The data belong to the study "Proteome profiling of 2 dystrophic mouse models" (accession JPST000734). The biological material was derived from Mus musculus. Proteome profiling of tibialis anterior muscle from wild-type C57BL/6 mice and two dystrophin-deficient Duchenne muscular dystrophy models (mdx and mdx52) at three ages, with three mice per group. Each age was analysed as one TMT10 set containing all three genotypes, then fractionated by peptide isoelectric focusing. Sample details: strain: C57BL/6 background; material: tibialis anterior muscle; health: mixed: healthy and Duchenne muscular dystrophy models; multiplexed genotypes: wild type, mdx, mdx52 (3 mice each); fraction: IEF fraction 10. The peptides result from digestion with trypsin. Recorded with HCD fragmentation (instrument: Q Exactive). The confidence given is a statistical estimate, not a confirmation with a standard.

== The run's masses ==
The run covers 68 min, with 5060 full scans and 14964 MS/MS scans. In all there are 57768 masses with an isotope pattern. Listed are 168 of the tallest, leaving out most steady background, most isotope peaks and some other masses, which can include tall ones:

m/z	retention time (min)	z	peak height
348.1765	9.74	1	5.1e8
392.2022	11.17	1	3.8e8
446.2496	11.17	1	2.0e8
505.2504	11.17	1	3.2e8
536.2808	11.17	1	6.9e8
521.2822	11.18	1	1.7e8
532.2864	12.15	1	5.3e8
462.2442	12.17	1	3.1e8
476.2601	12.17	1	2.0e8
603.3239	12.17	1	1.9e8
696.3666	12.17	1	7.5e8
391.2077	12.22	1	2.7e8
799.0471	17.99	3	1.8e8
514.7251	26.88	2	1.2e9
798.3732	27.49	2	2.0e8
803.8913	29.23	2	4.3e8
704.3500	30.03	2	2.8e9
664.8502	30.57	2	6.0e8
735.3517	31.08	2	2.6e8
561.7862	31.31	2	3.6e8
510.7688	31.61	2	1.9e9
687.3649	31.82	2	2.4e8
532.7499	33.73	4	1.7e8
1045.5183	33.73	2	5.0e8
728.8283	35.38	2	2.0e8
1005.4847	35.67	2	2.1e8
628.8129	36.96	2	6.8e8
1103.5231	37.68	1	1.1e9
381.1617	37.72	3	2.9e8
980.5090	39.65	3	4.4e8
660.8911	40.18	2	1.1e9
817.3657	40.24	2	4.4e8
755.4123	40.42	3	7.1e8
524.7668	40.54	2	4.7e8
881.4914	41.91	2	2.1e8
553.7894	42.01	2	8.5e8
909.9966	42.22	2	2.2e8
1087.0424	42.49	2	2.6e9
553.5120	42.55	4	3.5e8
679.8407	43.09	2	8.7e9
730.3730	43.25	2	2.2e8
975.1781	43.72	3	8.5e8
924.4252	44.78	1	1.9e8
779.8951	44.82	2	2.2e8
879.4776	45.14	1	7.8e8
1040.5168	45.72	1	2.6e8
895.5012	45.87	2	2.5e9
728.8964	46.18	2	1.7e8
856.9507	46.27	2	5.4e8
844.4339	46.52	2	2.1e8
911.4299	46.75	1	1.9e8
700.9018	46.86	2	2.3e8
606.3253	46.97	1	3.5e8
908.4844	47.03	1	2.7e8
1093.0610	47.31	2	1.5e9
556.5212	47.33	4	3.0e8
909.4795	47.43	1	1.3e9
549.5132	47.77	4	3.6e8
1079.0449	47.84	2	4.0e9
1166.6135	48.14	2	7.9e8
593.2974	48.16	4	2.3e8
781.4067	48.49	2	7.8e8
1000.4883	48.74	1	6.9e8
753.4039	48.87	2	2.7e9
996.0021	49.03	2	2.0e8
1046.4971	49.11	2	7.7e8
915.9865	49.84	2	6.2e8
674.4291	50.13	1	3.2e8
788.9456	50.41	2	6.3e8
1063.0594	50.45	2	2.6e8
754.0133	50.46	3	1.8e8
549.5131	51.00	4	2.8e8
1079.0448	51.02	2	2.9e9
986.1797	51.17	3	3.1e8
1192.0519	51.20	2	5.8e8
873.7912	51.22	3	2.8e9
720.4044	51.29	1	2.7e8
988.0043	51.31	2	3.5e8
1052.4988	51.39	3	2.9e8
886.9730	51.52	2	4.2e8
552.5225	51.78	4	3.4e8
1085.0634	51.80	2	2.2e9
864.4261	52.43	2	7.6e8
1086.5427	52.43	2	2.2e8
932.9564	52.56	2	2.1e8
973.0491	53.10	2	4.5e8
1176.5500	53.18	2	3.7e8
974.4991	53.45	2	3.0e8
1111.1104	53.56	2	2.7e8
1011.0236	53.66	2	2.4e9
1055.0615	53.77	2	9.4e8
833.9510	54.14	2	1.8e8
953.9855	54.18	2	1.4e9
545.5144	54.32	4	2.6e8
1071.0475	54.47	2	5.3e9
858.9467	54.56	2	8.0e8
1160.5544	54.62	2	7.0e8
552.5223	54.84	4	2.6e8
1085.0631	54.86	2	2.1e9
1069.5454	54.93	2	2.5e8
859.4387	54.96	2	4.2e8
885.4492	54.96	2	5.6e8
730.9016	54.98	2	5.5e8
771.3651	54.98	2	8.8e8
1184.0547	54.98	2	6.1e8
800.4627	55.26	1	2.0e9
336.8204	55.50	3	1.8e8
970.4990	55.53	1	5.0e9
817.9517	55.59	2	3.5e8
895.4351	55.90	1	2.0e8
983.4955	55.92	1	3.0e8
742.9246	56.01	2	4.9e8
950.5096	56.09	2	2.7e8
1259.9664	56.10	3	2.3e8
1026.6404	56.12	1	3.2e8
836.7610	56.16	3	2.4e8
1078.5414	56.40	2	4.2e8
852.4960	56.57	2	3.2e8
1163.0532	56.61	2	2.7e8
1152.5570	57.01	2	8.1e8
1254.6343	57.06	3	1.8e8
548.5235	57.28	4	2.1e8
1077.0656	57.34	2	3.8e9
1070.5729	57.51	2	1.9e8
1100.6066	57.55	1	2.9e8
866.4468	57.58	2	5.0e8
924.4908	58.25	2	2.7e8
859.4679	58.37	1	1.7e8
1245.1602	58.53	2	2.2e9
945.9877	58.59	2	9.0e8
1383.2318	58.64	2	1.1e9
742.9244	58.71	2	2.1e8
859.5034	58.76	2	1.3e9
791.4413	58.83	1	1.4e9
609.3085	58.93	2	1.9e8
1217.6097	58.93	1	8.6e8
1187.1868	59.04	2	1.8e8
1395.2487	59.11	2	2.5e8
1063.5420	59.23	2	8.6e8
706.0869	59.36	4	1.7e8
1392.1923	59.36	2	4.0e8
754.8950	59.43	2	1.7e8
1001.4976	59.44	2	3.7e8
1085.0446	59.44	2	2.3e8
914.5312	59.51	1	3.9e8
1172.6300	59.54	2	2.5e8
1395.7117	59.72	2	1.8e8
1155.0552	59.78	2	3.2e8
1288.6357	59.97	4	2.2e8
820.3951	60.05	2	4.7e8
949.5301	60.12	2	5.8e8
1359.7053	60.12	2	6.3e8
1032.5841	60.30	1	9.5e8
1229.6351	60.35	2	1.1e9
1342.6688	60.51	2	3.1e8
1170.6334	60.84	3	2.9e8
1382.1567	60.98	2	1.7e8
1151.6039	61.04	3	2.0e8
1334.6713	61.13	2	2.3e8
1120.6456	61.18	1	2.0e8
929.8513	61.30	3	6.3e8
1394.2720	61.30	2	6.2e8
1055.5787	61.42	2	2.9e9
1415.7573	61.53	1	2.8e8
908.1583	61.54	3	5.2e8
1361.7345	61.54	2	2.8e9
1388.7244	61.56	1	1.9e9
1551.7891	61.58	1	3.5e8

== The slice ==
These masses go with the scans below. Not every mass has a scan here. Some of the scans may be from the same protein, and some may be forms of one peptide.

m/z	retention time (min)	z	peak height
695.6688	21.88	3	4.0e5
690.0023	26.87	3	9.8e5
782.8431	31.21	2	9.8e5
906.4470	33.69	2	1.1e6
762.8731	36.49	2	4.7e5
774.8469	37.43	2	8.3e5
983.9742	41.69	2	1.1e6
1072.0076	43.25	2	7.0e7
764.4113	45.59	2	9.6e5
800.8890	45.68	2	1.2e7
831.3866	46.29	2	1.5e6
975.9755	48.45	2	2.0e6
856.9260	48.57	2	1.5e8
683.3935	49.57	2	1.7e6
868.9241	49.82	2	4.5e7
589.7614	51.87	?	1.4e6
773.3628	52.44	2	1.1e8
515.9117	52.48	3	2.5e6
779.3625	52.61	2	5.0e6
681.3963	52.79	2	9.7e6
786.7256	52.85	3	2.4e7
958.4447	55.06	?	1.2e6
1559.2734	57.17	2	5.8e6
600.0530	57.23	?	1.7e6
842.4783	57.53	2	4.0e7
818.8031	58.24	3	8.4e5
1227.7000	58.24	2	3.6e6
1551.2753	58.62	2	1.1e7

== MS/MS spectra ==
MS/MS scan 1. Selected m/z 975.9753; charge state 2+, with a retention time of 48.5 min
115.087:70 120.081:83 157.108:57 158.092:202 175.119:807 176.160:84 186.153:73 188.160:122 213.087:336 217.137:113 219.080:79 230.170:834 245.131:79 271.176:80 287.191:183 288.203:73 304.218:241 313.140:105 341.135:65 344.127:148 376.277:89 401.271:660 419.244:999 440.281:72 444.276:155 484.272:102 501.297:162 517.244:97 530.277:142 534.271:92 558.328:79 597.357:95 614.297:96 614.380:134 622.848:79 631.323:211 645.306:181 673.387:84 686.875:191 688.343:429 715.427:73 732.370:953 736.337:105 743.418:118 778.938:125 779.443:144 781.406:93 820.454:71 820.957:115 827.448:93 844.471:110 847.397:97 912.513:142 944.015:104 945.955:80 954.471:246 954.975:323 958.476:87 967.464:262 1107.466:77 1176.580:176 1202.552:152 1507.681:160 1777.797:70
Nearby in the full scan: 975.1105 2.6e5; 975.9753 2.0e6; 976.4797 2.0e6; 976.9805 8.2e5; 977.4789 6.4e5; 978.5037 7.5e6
Likeliest peptide: (tmt)-GR(cit)GLTEMEDTPDMLR (90%)
Peak identities: 157.108 is y(1)-H2O; 158.092 is y(1)-NH3; 175.119 is y(1); 213.087 is int. PD; 217.137 is int. ML-CO; 230.170 is intact tag; 245.131 is int. ML; 271.176 is y(2)-NH3; 287.191 is b(1); 288.203 is y(2); 344.127 is int. PDM; 419.244 is y(3); 444.276 is b(2); 484.272 is b(3)-NH3; 501.297 is b(3); 517.244 is y(4)-NH3; 534.271 is y(4); 597.357 is b(4)-NH3; 614.297 is y(5)-NH3; 614.380 is b(4); 631.323 is y(5); 715.427 is b(5); 732.370 is y(6); 827.448 is b(6)-NH3; 844.471 is b(6); 847.397 is y(7); 958.476 is b(7)-NH3; 967.464 is precursor-NH3^2+; 1202.552 is b(9)-NH3; 1507.681 is y(13)

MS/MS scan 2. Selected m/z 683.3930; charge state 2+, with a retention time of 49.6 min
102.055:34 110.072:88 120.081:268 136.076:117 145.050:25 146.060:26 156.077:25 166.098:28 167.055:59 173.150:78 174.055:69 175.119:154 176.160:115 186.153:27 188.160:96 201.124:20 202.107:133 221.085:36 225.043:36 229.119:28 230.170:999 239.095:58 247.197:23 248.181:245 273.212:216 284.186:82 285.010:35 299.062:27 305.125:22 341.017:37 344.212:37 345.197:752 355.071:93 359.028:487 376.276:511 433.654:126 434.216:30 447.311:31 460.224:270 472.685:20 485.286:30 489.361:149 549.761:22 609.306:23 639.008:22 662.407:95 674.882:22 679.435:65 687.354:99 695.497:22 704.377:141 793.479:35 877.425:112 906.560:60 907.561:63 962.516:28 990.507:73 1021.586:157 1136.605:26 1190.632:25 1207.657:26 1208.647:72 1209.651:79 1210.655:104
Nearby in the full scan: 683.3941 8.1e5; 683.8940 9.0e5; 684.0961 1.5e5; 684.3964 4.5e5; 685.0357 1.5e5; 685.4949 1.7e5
Likeliest peptide: (tmt)-DDLNW(kyn)LK(tmt) (90%)
Peak identities: 230.170 is intact tag; 345.197 is b(1); 376.276 is y(1); 460.224 is b(2); 489.361 is y(2); 662.407 is y(3)-NH3; 674.882 is precursor-NH3^2+; 679.435 is y(3); 687.354 is b(4); 793.479 is y(4); 877.425 is b(5); 906.560 is y(5); 907.561 is y(5) M+1; 962.516 is a(6); 990.507 is b(6); 1021.586 is y(6)

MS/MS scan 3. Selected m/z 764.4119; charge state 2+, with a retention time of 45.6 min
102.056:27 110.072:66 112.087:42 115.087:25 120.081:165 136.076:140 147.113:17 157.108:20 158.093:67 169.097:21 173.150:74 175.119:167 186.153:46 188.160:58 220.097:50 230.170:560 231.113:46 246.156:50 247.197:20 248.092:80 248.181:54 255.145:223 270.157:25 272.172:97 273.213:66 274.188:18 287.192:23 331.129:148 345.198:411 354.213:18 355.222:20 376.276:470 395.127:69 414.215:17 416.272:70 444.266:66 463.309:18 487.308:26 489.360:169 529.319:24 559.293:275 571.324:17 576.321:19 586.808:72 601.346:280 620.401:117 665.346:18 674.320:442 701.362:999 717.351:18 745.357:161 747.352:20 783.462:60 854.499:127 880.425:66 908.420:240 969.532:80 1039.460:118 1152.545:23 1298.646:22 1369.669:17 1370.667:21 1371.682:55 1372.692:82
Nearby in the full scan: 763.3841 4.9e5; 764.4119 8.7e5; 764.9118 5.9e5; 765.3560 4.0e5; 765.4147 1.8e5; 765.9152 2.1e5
Likeliest peptide: (tmt)-DVDN(deam)AYMIK(tmt) (99%)
Peak identities: 136.076 is Y immonium; 230.170 is intact tag; 345.198 is b(1); 376.276 is y(1); 416.272 is a(2); 444.266 is b(2); 489.360 is y(2); 559.293 is b(3); 620.401 is y(3); 674.320 is b(4); 745.357 is b(5); 783.462 is y(4); 854.499 is y(5); 880.425 is a(6); 908.420 is b(6); 969.532 is y(6); 1039.460 is b(7); 1152.545 is b(8)

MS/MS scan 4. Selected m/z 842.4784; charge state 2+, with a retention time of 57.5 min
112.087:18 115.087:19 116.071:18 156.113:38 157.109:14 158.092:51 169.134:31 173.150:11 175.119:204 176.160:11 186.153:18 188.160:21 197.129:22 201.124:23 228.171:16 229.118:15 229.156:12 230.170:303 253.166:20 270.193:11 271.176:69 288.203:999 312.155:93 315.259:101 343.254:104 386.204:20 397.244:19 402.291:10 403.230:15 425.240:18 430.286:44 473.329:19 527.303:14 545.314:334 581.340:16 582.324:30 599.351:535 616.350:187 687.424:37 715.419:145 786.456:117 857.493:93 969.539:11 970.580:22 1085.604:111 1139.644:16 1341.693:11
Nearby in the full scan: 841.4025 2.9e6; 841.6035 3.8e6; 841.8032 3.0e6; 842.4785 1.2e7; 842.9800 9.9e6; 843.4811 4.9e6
Likeliest peptide: (tmt)-ISDAVAALDPVDLR (99%)
Peak identities: 112.087 is R-NH3 immonium; 157.109 is y(1)-H2O; 158.092 is y(1)-NH3; 169.134 is int. PV-CO; 175.119 is y(1); 197.129 is int. PV; 201.124 is int. LD-CO; 229.118 is int. LD; 230.170 is intact tag; 270.193 is y(2)-H2O; 271.176 is y(2)-NH3; 288.203 is y(2); 312.155 is int. DPV; 315.259 is a(1); 343.254 is b(1); 386.204 is y(3)-NH3; 402.291 is a(2); 403.230 is y(3); 425.240 is int. LDPV; 430.286 is b(2); 527.303 is b(3)-H2O; 545.314 is b(3); 581.340 is y(5)-H2O; 582.324 is y(5)-NH3; 599.351 is y(5); 616.350 is b(4); 687.424 is a(5); 715.419 is b(5); 786.456 is b(6); 857.493 is b(7); 969.539 is y(9); 970.580 is b(8); 1085.604 is b(9); 1139.644 is y(11); 1341.693 is y(13)

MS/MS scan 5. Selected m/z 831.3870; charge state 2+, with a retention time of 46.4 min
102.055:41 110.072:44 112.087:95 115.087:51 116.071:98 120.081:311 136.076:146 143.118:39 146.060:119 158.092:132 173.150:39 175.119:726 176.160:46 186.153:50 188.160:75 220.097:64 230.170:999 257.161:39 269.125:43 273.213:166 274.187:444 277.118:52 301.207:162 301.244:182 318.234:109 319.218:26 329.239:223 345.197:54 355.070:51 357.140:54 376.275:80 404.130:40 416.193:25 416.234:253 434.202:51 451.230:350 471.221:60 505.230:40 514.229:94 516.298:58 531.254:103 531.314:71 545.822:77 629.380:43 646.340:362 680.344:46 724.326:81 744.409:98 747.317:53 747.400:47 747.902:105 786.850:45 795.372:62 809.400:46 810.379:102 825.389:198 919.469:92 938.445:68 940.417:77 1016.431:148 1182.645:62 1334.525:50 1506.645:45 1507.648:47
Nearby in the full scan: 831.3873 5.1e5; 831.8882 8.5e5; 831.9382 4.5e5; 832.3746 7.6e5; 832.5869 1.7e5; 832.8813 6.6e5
Likeliest peptide: (tmt)-VW(ox)DYETGDFER (90%)
Peak identities: 102.055 is E immonium; 112.087 is R-NH3 immonium; 120.081 is F immonium; 136.076 is Y immonium; 158.092 is y(1)-NH3; 175.119 is y(1); 230.170 is intact tag; 301.244 is a(1); 329.239 is b(1); 434.202 is y(3)-NH3; 451.230 is y(3); 531.314 is b(2); 646.340 is b(3); 724.326 is y(6); 809.400 is b(4); 938.445 is b(5); 1016.431 is y(8)

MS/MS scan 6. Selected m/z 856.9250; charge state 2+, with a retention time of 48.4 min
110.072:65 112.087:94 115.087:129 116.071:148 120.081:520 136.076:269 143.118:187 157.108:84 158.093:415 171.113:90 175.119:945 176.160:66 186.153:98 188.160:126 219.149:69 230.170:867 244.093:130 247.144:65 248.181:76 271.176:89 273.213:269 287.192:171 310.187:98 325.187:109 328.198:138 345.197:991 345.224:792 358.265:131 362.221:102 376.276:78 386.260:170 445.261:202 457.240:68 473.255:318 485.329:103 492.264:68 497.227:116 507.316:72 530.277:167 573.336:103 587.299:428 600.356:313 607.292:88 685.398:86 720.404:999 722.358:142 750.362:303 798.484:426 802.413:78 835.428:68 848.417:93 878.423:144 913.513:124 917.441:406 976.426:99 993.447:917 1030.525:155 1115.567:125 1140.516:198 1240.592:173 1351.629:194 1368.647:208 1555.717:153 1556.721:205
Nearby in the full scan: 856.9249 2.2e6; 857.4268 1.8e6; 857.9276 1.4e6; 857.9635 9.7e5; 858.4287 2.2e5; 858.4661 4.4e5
Likeliest peptide: (tmt)-DTGTYE(-h2o)DFVEGLR (45%); (tmt)-DTGT(-h2o)YEDFVEGLR (20%); (tmt)-DT(-h2o)GTYEDFVEGLR (20%)
The site of the modification is ambiguous.
Peak identities, assuming the first: 112.087 is R-NH3 immonium; 120.081 is F immonium; 136.076 is Y immonium; 143.118 is int. GL-CO; 157.108 is y(1)-H2O; 158.093 is y(1)-NH3; 171.113 is int. GL; 175.119 is y(1); 219.149 is int. FV-CO; 230.170 is intact tag; 247.144 is int. FV; 271.176 is y(2)-NH3; 328.198 is y(3)-NH3; 345.197 is b(1); 345.224 is y(3); 457.240 is y(4)-NH3; 573.336 is y(5); 720.404 is y(6); 835.428 is y(7); 848.417 is precursor-NH3^2+; 993.447 is b(7); 1140.516 is b(8); 1351.629 is y(12)-NH3; 1368.647 is y(12)

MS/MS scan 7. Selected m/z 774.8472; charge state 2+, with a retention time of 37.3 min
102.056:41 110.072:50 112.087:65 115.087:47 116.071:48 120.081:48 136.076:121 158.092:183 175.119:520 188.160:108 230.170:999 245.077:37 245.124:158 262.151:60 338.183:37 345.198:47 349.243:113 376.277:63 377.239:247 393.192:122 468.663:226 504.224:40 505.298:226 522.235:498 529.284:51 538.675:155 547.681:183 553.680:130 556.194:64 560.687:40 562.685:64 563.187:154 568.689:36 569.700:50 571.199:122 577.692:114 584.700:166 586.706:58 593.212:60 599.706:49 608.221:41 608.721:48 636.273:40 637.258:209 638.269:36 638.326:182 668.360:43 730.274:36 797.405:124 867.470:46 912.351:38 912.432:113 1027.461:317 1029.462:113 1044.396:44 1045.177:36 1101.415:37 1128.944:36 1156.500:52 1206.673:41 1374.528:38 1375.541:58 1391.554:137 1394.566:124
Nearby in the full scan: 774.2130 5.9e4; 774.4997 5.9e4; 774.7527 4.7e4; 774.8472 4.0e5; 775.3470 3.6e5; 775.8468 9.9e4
Likeliest peptide: (tmt)-FQYEDDEMSR (99%)
Peak identities: 102.056 is E immonium; 112.087 is R-NH3 immonium; 120.081 is F immonium; 136.076 is Y immonium; 158.092 is y(1)-NH3; 175.119 is y(1); 230.170 is intact tag; 245.077 is int. ED; 245.124 is y(2)-NH3; 262.151 is y(2); 349.243 is a(1); 377.239 is b(1); 393.192 is y(3); 504.224 is y(4)-H2O; 505.298 is b(2); 522.235 is y(4); 637.258 is y(5); 668.360 is b(3); 797.405 is b(4); 912.432 is b(5); 1027.461 is b(6); 1044.396 is y(8); 1156.500 is b(7)

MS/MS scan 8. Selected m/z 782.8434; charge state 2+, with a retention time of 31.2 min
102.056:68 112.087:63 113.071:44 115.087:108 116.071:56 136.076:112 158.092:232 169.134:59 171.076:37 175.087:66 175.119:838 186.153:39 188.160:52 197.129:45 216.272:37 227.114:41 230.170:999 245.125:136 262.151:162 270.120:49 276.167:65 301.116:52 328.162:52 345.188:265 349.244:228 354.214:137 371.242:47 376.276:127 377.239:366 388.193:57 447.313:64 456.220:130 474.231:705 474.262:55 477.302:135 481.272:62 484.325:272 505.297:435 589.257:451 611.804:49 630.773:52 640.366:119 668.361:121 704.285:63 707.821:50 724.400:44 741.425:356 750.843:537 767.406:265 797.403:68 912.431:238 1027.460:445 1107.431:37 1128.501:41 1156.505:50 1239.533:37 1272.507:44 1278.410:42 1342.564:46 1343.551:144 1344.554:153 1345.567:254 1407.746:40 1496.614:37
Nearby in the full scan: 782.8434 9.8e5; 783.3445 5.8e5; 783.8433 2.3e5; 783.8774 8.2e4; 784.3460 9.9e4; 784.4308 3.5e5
Against scan 7, the neutral mass is about 15.99 Da heavier. The peaks in common include that scan's b(2), b(3), b(4), b(5), b(6), b(7), y(1) and y(2).
Likeliest peptide: (tmt)-FQYEDDEM(ox)SR (99%)
Peak identities: 102.056 is E immonium; 112.087 is R-NH3 immonium; 136.076 is Y immonium; 158.092 is y(1)-NH3; 175.119 is y(1); 230.170 is intact tag; 245.125 is y(2)-NH3; 262.151 is y(2); 345.188 is y(3)-CH4SO; 349.244 is a(1); 377.239 is b(1); 474.231 is y(4)-CH4SO; 477.302 is a(2); 505.297 is b(2); 589.257 is y(5)-CH4SO; 640.366 is a(3); 668.361 is b(3); 704.285 is y(6)-CH4SO; 750.843 is precursor-CH4SO^2+; 797.403 is b(4); 912.431 is b(5); 1027.460 is b(6); 1128.501 is a(7); 1156.505 is b(7); 1239.533 is b(8)-CH4SO

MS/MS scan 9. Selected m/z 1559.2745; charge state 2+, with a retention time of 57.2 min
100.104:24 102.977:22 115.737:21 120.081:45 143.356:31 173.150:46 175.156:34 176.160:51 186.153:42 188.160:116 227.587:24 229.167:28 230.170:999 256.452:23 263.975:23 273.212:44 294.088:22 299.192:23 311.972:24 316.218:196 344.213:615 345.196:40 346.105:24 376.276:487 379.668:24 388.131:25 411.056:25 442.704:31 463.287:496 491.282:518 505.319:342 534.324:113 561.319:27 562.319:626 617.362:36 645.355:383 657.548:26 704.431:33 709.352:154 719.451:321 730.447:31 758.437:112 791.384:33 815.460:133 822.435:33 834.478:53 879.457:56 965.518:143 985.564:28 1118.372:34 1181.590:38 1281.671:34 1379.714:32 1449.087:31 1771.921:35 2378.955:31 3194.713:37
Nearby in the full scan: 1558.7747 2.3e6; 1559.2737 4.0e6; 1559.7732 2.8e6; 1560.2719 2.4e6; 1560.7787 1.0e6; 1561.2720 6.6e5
Likeliest peptide: (tmt)-NFAM(ox)IGLGC(cam)GEGGEVVVTDMDTIEK(tmt) via the M+1 peak (99%)
Peak identities: 120.081 is F immonium; 230.170 is intact tag; 316.218 is a(1); 344.213 is b(1); 376.276 is y(1); 463.287 is a(2); 491.282 is b(2); 505.319 is y(2); 534.324 is a(3); 562.319 is b(3); 645.355 is b(4)-CH4SO; 709.352 is b(4); 719.451 is y(4); 758.437 is b(5)-CH4SO; 815.460 is b(6)-CH4SO; 822.435 is b(5); 834.478 is y(5); 879.457 is b(6); 965.518 is y(6); 985.564 is b(8)-CH4SO; 1181.590 is y(8)

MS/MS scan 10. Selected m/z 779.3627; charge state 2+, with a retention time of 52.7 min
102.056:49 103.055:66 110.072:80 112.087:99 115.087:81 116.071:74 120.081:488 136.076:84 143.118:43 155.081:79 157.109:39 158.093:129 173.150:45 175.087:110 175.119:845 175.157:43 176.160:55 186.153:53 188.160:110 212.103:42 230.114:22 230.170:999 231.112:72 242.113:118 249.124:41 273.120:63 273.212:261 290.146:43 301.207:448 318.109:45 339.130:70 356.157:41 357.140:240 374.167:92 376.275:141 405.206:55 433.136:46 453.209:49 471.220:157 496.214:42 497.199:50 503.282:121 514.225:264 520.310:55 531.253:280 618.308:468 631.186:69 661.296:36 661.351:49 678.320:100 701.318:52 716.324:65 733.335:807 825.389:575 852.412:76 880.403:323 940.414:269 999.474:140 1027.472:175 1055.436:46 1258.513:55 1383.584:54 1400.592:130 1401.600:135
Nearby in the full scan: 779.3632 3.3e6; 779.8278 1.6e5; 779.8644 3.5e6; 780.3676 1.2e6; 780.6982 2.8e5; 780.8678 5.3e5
Likeliest peptide: (tmt)-AW(ox)DDFFPGSDR (90%)
Peak identities: 112.087 is R-NH3 immonium; 120.081 is F immonium; 155.081 is int. PG; 157.109 is y(1)-H2O; 158.093 is y(1)-NH3; 175.119 is y(1); 230.170 is intact tag; 242.113 is int. PGS; 273.120 is y(2)-NH3; 273.212 is a(1); 290.146 is y(2); 301.207 is b(1); 318.109 is int. W(ox)D; 357.140 is int. PGSD; 433.136 is int. W(ox)DD; 503.282 is b(2); 514.225 is y(5)-NH3; 531.253 is y(5); 618.308 is b(3); 661.296 is y(6)-NH3; 678.320 is y(6); 733.335 is b(4); 825.389 is y(7); 852.412 is a(5); 880.403 is b(5); 940.414 is y(8); 999.474 is a(6); 1027.472 is b(6); 1055.436 is y(9)

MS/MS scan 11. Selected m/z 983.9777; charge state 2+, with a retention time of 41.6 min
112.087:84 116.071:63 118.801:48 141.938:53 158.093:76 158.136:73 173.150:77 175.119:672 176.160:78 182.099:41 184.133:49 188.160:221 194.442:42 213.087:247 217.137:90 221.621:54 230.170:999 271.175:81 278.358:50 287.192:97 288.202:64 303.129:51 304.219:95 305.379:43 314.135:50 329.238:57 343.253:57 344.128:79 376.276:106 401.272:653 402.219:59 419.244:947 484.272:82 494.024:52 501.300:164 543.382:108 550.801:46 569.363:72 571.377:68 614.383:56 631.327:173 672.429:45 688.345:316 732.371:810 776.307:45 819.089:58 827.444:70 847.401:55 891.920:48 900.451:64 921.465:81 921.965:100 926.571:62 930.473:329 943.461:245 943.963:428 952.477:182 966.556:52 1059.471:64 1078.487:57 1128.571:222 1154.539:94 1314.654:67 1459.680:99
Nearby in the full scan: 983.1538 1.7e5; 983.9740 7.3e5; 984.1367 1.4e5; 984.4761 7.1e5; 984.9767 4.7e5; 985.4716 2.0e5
Likeliest peptide: (tmt)-GRGLTEM(ox)EDTPDMLR via the M+1 peak (90%)
Peak identities: 112.087 is R-NH3 immonium; 158.093 is y(1)-NH3; 175.119 is y(1); 230.170 is intact tag; 271.175 is y(2)-NH3; 287.192 is b(1); 288.202 is y(2); 314.135 is int. DTP; 344.128 is int. PDM; 402.219 is y(3)-NH3; 419.244 is y(3); 631.327 is y(5); 732.371 is y(6); 847.401 is y(7); 1459.680 is y(13)-CH4SO

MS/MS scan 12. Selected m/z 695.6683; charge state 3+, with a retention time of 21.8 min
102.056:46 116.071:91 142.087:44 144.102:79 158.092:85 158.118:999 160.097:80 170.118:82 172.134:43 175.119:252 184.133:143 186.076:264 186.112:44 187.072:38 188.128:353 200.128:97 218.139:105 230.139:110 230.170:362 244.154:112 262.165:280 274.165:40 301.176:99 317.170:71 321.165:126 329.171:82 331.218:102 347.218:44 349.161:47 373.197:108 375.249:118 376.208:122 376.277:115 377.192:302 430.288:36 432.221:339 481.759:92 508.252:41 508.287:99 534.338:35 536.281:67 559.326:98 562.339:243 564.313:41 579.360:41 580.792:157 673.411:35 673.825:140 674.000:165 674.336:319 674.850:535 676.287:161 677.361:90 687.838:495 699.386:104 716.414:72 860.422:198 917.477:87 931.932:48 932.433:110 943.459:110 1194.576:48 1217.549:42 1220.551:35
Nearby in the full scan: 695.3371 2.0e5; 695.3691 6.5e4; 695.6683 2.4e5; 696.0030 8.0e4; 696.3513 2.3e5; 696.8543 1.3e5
Likeliest peptide: (tmt)-TVEDADM(ox)DREDGEK(tmt) via the M+1 peak (85%)
Peak identities: 102.056 is E immonium; 230.170 is intact tag; 244.154 is y(2)-H2O^2+; 331.218 is b(1); 376.277 is y(1); 430.288 is b(2); 481.759 is y(6)^2+; 559.326 is b(3); 562.339 is y(3); 674.000 is precursor-CH4SO^3+; 674.336 is precursor-CH4SO^3+ M+1; 677.361 is y(4); 860.422 is b(6); 943.459 is b(7)-CH4SO

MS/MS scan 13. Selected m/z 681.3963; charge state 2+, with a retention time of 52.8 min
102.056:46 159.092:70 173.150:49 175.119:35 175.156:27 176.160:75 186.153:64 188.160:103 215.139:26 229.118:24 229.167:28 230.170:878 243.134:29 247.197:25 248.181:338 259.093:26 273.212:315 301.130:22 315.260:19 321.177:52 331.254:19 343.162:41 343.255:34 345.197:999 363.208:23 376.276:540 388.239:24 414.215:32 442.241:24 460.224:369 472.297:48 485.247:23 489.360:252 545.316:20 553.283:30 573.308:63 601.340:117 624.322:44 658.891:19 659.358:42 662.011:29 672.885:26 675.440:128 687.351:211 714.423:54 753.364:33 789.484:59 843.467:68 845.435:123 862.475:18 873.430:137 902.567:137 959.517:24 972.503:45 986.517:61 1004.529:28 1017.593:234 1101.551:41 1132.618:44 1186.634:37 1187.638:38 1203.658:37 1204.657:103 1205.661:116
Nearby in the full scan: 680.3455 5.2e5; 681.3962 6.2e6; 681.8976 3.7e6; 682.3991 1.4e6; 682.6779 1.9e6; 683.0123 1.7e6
Compared with scan 2, this peptide measures about 3.99 Da lighter. Shared peaks include scan 2's b(1), b(2), b(4), y(1) and y(2). Shifted by that mass: scan 2's b(5) to 873.430, b(6) to 986.517, y(3) to 675.440, y(4) to 789.484, y(5) to 902.567.
Likeliest peptide: (tmt)-DDLNWLK(tmt) (99%)
Peak identities: 159.092 is W immonium; 229.118 is int. DL; 230.170 is intact tag; 301.130 is int. NW; 343.162 is int. DLN; 345.197 is b(1); 376.276 is y(1); 414.215 is int. LNW; 460.224 is b(2); 489.360 is y(2); 545.316 is a(3); 573.308 is b(3); 659.358 is a(4); 672.885 is precursor-NH3^2+; 675.440 is y(3); 687.351 is b(4); 789.484 is y(4); 845.435 is a(5); 873.430 is b(5); 902.567 is y(5); 986.517 is b(6); 1017.593 is y(6)

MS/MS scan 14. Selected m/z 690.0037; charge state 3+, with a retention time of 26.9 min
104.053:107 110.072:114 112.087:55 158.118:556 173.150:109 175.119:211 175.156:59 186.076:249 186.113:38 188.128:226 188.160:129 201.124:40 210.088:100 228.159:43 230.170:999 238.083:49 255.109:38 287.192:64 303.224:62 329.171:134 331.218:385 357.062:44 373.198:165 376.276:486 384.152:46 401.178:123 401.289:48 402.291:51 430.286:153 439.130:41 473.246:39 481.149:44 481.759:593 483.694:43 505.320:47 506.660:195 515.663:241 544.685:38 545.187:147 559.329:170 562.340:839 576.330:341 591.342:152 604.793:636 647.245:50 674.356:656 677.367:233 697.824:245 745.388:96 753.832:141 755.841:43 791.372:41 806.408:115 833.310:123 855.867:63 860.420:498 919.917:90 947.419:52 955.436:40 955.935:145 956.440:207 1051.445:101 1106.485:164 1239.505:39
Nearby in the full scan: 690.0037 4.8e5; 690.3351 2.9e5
Likeliest peptide: (tmt)-TVEDADMDREDGEK(tmt) (99%)
Peak identities: 104.053 is M immonium; 112.087 is R-NH3 immonium; 230.170 is intact tag; 303.224 is a(1); 331.218 is b(1); 376.276 is y(1); 401.178 is int. DRE; 402.291 is a(2); 430.286 is b(2); 473.246 is y(6)-NH3^2+; 481.759 is y(6)^2+; 505.320 is y(2); 559.329 is b(3); 562.340 is y(3); 604.793 is y(8)^2+; 674.356 is b(4); 677.367 is y(4); 697.824 is y(10)^2+; 745.388 is b(5); 753.832 is b(11)^2+; 806.408 is y(5); 860.420 is b(6); 1106.485 is b(8)

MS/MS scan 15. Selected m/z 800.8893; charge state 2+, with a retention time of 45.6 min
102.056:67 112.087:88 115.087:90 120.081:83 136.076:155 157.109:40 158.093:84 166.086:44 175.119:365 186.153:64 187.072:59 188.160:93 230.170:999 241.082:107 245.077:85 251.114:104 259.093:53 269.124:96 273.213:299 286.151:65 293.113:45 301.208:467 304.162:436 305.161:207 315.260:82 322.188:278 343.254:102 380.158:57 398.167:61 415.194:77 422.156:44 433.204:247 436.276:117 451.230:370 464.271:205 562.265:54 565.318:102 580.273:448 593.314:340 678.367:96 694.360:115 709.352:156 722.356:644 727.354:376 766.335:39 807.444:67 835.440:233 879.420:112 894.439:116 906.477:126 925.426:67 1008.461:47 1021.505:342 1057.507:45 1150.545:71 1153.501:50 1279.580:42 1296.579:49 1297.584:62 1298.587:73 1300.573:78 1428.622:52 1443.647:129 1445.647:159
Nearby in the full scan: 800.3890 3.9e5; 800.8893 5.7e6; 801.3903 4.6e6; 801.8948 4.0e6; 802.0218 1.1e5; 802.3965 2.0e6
Likeliest peptide: (tmt)-AYEEIADEERF (99%)
Peak identities: 102.056 is E immonium; 112.087 is R-NH3 immonium; 120.081 is F immonium; 136.076 is Y immonium; 166.086 is y(1); 187.072 is int. AD; 230.170 is intact tag; 241.082 is int. EE-H2O; 245.077 is int. DE; 259.093 is int. EE; 273.213 is a(1); 286.151 is int. ER; 293.113 is int. YE; 301.208 is b(1); 305.161 is y(2)-NH3; 322.188 is y(2); 415.194 is int. EER; 422.156 is int. YEE; 436.276 is a(2); 451.230 is y(3); 464.271 is b(2); 562.265 is y(4)-H2O; 565.318 is a(3); 580.273 is y(4); 593.314 is b(3); 694.360 is a(4); 722.356 is b(4); 766.335 is y(6); 807.444 is a(5); 835.440 is b(5); 879.420 is y(7); 906.477 is b(6); 1008.461 is y(8); 1021.505 is b(7); 1150.545 is b(8); 1279.580 is b(9); 1300.573 is y(10)

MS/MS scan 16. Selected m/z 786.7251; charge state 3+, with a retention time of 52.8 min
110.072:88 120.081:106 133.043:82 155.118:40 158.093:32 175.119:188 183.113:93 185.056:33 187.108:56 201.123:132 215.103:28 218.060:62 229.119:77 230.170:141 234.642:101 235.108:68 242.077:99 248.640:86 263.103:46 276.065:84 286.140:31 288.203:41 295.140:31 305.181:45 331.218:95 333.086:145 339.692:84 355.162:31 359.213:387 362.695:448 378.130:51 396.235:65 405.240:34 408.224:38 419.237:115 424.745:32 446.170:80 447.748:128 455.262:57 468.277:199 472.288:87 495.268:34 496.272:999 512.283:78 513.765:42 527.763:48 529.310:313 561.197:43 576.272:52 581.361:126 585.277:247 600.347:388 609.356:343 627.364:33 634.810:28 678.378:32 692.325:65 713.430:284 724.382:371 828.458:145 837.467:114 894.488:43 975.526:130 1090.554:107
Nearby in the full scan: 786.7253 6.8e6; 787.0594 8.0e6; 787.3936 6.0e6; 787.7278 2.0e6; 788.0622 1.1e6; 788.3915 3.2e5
Likeliest peptide: (tmt)-EHIN(deam)LGC(cam)DVDFDIAGPSIR (99%)
Peak identities: 110.072 is H immonium; 120.081 is F immonium; 133.043 is C(cam) immonium; 158.093 is y(1)-NH3; 175.119 is y(1); 183.113 is int. SI-H2O; 187.108 is int. DV-CO; 201.123 is int. SI; 215.103 is int. DV; 218.060 is int. GC(cam); 229.119 is int. IN(deam); 230.170 is intact tag; 235.108 is int. DF-CO; 248.640 is b(2)^2+; 263.103 is int. DF; 276.065 is int. C(cam)D; 286.140 is int. N(deam)LG; 288.203 is y(2); 305.181 is b(3)^2+; 331.218 is a(1); 333.086 is int. GC(cam)D; 359.213 is b(1); 362.695 is b(4)^2+; 378.130 is int. DFD; 419.237 is b(5)^2+; 446.170 is int. N(deam)LGC(cam); 447.748 is b(6)^2+; 455.262 is y(4)-NH3; 468.277 is a(2); 472.288 is y(4); 496.272 is b(2); 512.283 is y(5)-NH3; 527.763 is b(7)^2+; 529.310 is y(5); 576.272 is b(8)-H2O^2+; 581.361 is a(3); 585.277 is b(8)^2+; 600.347 is y(6); 609.356 is b(3); 634.810 is b(9)^2+; 692.325 is b(10)^2+; 713.430 is y(7); 724.382 is b(4); 828.458 is y(8); 837.467 is b(5); 894.488 is b(6); 975.526 is y(9); 1090.554 is y(10)

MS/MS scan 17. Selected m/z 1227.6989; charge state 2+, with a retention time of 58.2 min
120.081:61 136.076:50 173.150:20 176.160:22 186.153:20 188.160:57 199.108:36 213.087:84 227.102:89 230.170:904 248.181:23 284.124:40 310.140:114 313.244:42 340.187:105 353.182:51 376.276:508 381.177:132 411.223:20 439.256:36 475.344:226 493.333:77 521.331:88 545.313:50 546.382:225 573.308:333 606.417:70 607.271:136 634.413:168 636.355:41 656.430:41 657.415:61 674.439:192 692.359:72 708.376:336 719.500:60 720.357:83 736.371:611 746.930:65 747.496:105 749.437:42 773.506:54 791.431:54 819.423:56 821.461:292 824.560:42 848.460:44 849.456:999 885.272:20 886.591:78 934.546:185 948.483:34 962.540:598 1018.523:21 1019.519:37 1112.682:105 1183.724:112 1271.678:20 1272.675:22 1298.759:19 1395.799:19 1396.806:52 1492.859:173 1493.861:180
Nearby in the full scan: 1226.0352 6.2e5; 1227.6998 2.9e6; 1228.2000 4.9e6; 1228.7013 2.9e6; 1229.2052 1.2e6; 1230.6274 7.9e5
Likeliest peptide: (tmt)-DK(succ)YLLPPDAPELVQAVK(tmt) (90%)
Peak identities: 136.076 is Y immonium; 199.108 is int. PE-CO; 213.087 is int. PD; 227.102 is int. PE; 230.170 is intact tag; 284.124 is int. PDA; 310.140 is int. PPD; 340.187 is int. PEL; 376.276 is y(1); 381.177 is int. PPDA; 411.223 is int. APEL; 439.256 is int. PELV; 475.344 is y(2); 545.313 is a(2); 546.382 is y(3); 573.308 is b(2); 607.271 is int. PPDAPE; 656.430 is y(4)-H2O; 657.415 is y(4)-NH3; 674.439 is y(4); 708.376 is a(3); 736.371 is b(3); 746.930 is y(12)^2+; 773.506 is y(5); 821.461 is a(4); 849.456 is b(4); 886.591 is y(6); 934.546 is a(5); 962.540 is b(5); 1112.682 is y(8); 1183.724 is y(9); 1271.678 is b(8); 1272.675 is b(8) M+1; 1298.759 is y(10); 1395.799 is y(11); 1492.859 is y(12); 1493.861 is y(12) M+1

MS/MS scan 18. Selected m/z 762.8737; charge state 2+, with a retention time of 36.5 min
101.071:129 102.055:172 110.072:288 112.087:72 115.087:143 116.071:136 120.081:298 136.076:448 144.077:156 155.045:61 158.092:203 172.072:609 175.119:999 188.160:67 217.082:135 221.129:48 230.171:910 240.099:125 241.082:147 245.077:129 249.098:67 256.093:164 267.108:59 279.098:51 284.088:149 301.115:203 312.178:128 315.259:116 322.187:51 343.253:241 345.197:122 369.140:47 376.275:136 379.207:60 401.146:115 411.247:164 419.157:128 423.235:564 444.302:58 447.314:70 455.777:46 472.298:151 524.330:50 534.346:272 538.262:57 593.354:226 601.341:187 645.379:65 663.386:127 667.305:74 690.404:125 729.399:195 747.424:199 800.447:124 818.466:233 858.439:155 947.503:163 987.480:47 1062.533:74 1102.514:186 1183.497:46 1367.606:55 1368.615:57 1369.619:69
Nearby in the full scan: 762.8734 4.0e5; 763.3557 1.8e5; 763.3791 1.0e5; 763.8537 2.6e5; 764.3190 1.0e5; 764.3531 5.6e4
Likeliest peptide: (tmt)-LEEQEEDTFR (99%)
Peak identities: 101.071 is Q immonium; 102.055 is E immonium; 112.087 is R-NH3 immonium; 120.081 is F immonium; 158.092 is y(1)-NH3; 175.119 is y(1); 230.171 is intact tag; 315.259 is a(1); 322.187 is y(2); 343.253 is b(1); 423.235 is y(3); 444.302 is a(2); 472.298 is b(2); 538.262 is y(4); 601.341 is b(3); 667.305 is y(5); 729.399 is b(4); 858.439 is b(5); 987.480 is b(6); 1102.514 is b(7)

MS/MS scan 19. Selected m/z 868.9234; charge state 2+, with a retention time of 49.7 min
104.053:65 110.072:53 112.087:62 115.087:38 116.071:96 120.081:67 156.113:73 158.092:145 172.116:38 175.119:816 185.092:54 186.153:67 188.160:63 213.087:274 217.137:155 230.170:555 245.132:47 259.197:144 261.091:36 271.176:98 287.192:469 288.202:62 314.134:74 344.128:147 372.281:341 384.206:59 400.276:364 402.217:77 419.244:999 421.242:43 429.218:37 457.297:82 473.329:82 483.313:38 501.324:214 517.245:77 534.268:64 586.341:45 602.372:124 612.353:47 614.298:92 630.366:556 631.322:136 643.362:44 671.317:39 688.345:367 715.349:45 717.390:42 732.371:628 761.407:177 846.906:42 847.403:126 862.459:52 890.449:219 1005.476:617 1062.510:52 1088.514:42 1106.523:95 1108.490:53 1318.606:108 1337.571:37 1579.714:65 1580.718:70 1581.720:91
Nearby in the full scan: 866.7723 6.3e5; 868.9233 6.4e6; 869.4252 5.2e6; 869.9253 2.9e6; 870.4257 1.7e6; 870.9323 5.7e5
Relative to scan 1, this peptide measures about 214.10 Da lighter. Shared peaks include scan 1's b(1), y(1), y(2), y(3), y(4), y(5), y(6) and y(7). Moved by the same mass: that scan's b(4) to 400.276 (b(2) here), b(5) to 501.324 (b(3) here), b(6) to 630.366 (b(4) here).
Likeliest peptide: (tmt)-GLTEMEDTPDMLR (99%)
Peak identities: 104.053 is M immonium; 112.087 is R-NH3 immonium; 158.092 is y(1)-NH3; 175.119 is y(1); 185.092 is int. PD-CO; 213.087 is int. PD; 217.137 is int. ML-CO; 230.170 is intact tag; 245.132 is int. ML; 259.197 is a(1); 261.091 is int. EM; 271.176 is y(2)-NH3; 287.192 is b(1); 288.202 is y(2); 314.134 is int. DTP; 344.128 is int. PDM; 372.281 is a(2); 400.276 is b(2); 402.217 is y(3)-NH3; 419.244 is y(3); 473.329 is a(3); 483.313 is b(3)-H2O; 501.324 is b(3); 517.245 is y(4)-NH3; 534.268 is y(4); 602.372 is a(4); 612.353 is b(4)-H2O; 614.298 is y(5)-NH3; 630.366 is b(4); 631.322 is y(5); 715.349 is y(6)-NH3; 732.371 is y(6); 761.407 is b(5); 847.403 is y(7); 862.459 is a(6); 890.449 is b(6); 1005.476 is b(7); 1088.514 is b(8)-H2O; 1106.523 is b(8); 1318.606 is b(10); 1337.571 is y(11)

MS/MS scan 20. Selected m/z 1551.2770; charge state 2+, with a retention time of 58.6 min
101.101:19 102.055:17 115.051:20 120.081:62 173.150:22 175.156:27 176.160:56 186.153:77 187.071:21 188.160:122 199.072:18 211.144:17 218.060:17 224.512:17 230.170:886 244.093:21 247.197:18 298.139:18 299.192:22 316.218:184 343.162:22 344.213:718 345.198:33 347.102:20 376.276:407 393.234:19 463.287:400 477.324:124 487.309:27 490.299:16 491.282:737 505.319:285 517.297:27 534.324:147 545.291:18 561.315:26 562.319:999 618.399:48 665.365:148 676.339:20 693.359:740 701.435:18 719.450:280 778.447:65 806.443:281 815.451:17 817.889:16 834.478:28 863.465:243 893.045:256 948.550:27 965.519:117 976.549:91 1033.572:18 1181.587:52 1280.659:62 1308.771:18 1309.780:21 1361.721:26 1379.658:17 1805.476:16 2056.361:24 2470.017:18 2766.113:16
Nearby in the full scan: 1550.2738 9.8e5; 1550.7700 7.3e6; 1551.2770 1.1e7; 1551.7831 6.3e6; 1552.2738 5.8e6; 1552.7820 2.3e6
Likeliest peptide: (tmt)-NFAMIGLGC(cam)GEGGEVVVTDMDTIEK(tmt) via the M+1 peak (99%)
Peak identities: 102.055 is E immonium; 115.051 is int. GG; 120.081 is F immonium; 187.071 is int. GE; 218.060 is int. GC(cam); 230.170 is intact tag; 244.093 is int. GEG; 316.218 is a(1); 343.162 is int. GGEV; 344.213 is b(1); 347.102 is int. C(cam)GE; 376.276 is y(1); 463.287 is a(2); 487.309 is y(2)-H2O; 491.282 is b(2); 505.319 is y(2); 534.324 is a(3); 545.291 is b(3)-NH3; 562.319 is b(3); 618.399 is y(3); 665.365 is a(4); 676.339 is b(4)-NH3; 693.359 is b(4); 701.435 is y(4)-H2O; 719.450 is y(4); 778.447 is a(5); 806.443 is b(5); 834.478 is y(5); 863.465 is b(6); 948.550 is a(7); 965.519 is y(6); 976.549 is b(7); 1033.572 is b(8); 1181.587 is y(8); 1280.659 is y(9); 1361.721 is y(10)-H2O; 1379.658 is b(11)

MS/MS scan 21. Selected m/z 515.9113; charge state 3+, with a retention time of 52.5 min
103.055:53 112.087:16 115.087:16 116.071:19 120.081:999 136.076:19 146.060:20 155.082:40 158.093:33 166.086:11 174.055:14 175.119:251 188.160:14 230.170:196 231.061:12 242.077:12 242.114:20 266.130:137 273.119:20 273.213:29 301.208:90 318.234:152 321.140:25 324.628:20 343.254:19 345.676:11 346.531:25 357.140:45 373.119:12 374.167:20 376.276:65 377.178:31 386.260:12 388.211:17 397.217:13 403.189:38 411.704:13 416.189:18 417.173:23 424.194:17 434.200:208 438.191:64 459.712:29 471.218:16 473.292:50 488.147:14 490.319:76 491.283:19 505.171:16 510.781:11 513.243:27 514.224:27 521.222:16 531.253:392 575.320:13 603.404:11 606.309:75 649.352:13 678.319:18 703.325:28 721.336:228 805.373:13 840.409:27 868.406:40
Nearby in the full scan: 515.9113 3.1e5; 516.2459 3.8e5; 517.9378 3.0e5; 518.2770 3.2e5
Compared with scan 10, this peptide measures about 12.00 Da lighter. Shared peaks include that scan's b(1), y(1), y(5) and y(6). Shifted by that mass: that scan's b(2) to 491.283, b(3) to 606.309, b(4) to 721.336, b(5) to 868.406.
Likeliest peptide: (tmt)-AW(kyn)DDFFPGSDR (90%)
Peak identities: 112.087 is R-NH3 immonium; 120.081 is F immonium; 155.082 is int. PG; 158.093 is y(1)-NH3; 175.119 is y(1); 230.170 is intact tag; 231.061 is int. DD; 242.114 is int. PGS; 266.130 is y(5)^2+; 273.119 is y(2)-NH3; 273.213 is a(1); 301.208 is b(1); 357.140 is int. PGSD; 377.178 is y(3); 416.189 is y(4)-H2O; 417.173 is y(4)-NH3; 434.200 is y(4); 491.283 is b(2); 513.243 is y(5)-H2O; 514.224 is y(5)-NH3; 531.253 is y(5); 606.309 is b(3); 678.319 is y(6); 703.325 is b(4)-H2O; 721.336 is b(4); 840.409 is a(5); 868.406 is b(5)

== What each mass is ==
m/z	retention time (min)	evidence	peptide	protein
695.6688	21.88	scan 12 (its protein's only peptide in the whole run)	(tmt)-TVEDADM(ox)DREDGEK(tmt) via the M+1 peak	Anapc5 (rests on one peptide)
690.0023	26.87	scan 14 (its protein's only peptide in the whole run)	(tmt)-TVEDADMDREDGEK(tmt)	Anapc5 (rests on one peptide)
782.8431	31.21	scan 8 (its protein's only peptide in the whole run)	(tmt)-FQYEDDEM(ox)SR	Telo2 (rests on one peptide)
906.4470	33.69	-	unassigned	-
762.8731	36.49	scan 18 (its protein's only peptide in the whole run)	(tmt)-LEEQEEDTFR	Atad2 (rests on one peptide)
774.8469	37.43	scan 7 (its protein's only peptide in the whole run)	(tmt)-FQYEDDEMSR	Telo2 (rests on one peptide)
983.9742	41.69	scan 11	(tmt)-GRGLTEM(ox)EDTPDMLR via the M+1 peak	Neb
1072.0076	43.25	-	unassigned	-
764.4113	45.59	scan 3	(tmt)-DVDN(deam)AYMIK(tmt)	KRT2 of Homo sapiens (or a close relative), a contaminant
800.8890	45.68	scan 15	(tmt)-AYEEIADEERF	Myom2
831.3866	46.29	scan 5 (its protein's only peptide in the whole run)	(tmt)-VW(ox)DYETGDFER	Pafah1b1 (rests on one peptide)
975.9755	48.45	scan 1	(tmt)-GR(cit)GLTEMEDTPDMLR	Neb
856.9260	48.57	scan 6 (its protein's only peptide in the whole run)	(tmt)-DTGTYE(-h2o)DFVEGLR (site uncertain)	Myl3 (rests on one peptide)
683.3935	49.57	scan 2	(tmt)-DDLNW(kyn)LK(tmt)	Neb
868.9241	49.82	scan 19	(tmt)-GLTEMEDTPDMLR	Neb
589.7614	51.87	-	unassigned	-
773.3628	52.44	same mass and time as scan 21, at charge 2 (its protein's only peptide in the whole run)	(tmt)-AW(kyn)DDFFPGSDR	Arl6ip5 (rests on one peptide)
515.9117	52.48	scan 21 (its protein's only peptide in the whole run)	(tmt)-AW(kyn)DDFFPGSDR	Arl6ip5 (rests on one peptide)
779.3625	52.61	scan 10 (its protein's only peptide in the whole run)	(tmt)-AW(ox)DDFFPGSDR	Arl6ip5 (rests on one peptide)
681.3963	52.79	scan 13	(tmt)-DDLNWLK(tmt)	Neb
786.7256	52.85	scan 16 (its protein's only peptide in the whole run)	(tmt)-EHIN(deam)LGC(cam)DVDFDIAGPSIR	Vdac1 (rests on one peptide)
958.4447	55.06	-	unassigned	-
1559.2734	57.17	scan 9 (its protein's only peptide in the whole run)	(tmt)-NFAM(ox)IGLGC(cam)GEGGEVVVTDMDTIEK(tmt) via the M+1 peak	Uba1 (rests on one peptide)
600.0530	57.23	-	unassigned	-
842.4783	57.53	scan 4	(tmt)-ISDAVAALDPVDLR	Myom2
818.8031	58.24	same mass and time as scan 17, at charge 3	(tmt)-DK(succ)YLLPPDAPELVQAVK(tmt)	Neb
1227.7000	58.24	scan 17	(tmt)-DK(succ)YLLPPDAPELVQAVK(tmt)	Neb
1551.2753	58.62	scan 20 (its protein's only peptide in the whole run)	(tmt)-NFAMIGLGC(cam)GEGGEVVVTDMDTIEK(tmt) via the M+1 peak	Uba1 (rests on one peptide)

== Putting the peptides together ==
- Scans 1, 2, 11, 13, 17 and 19: 4 peptides of Nebulin (Neb, A0A571BF58). These scans cover residues 176-192, 5325-5331 and 6743-6757 of its 7523 residues.
- Scans 4 and 15: 2 peptides of Myomesin 2 (Myom2, Q14BI5). These scans cover residues 471-484 and 946-956 of its 1463 residues.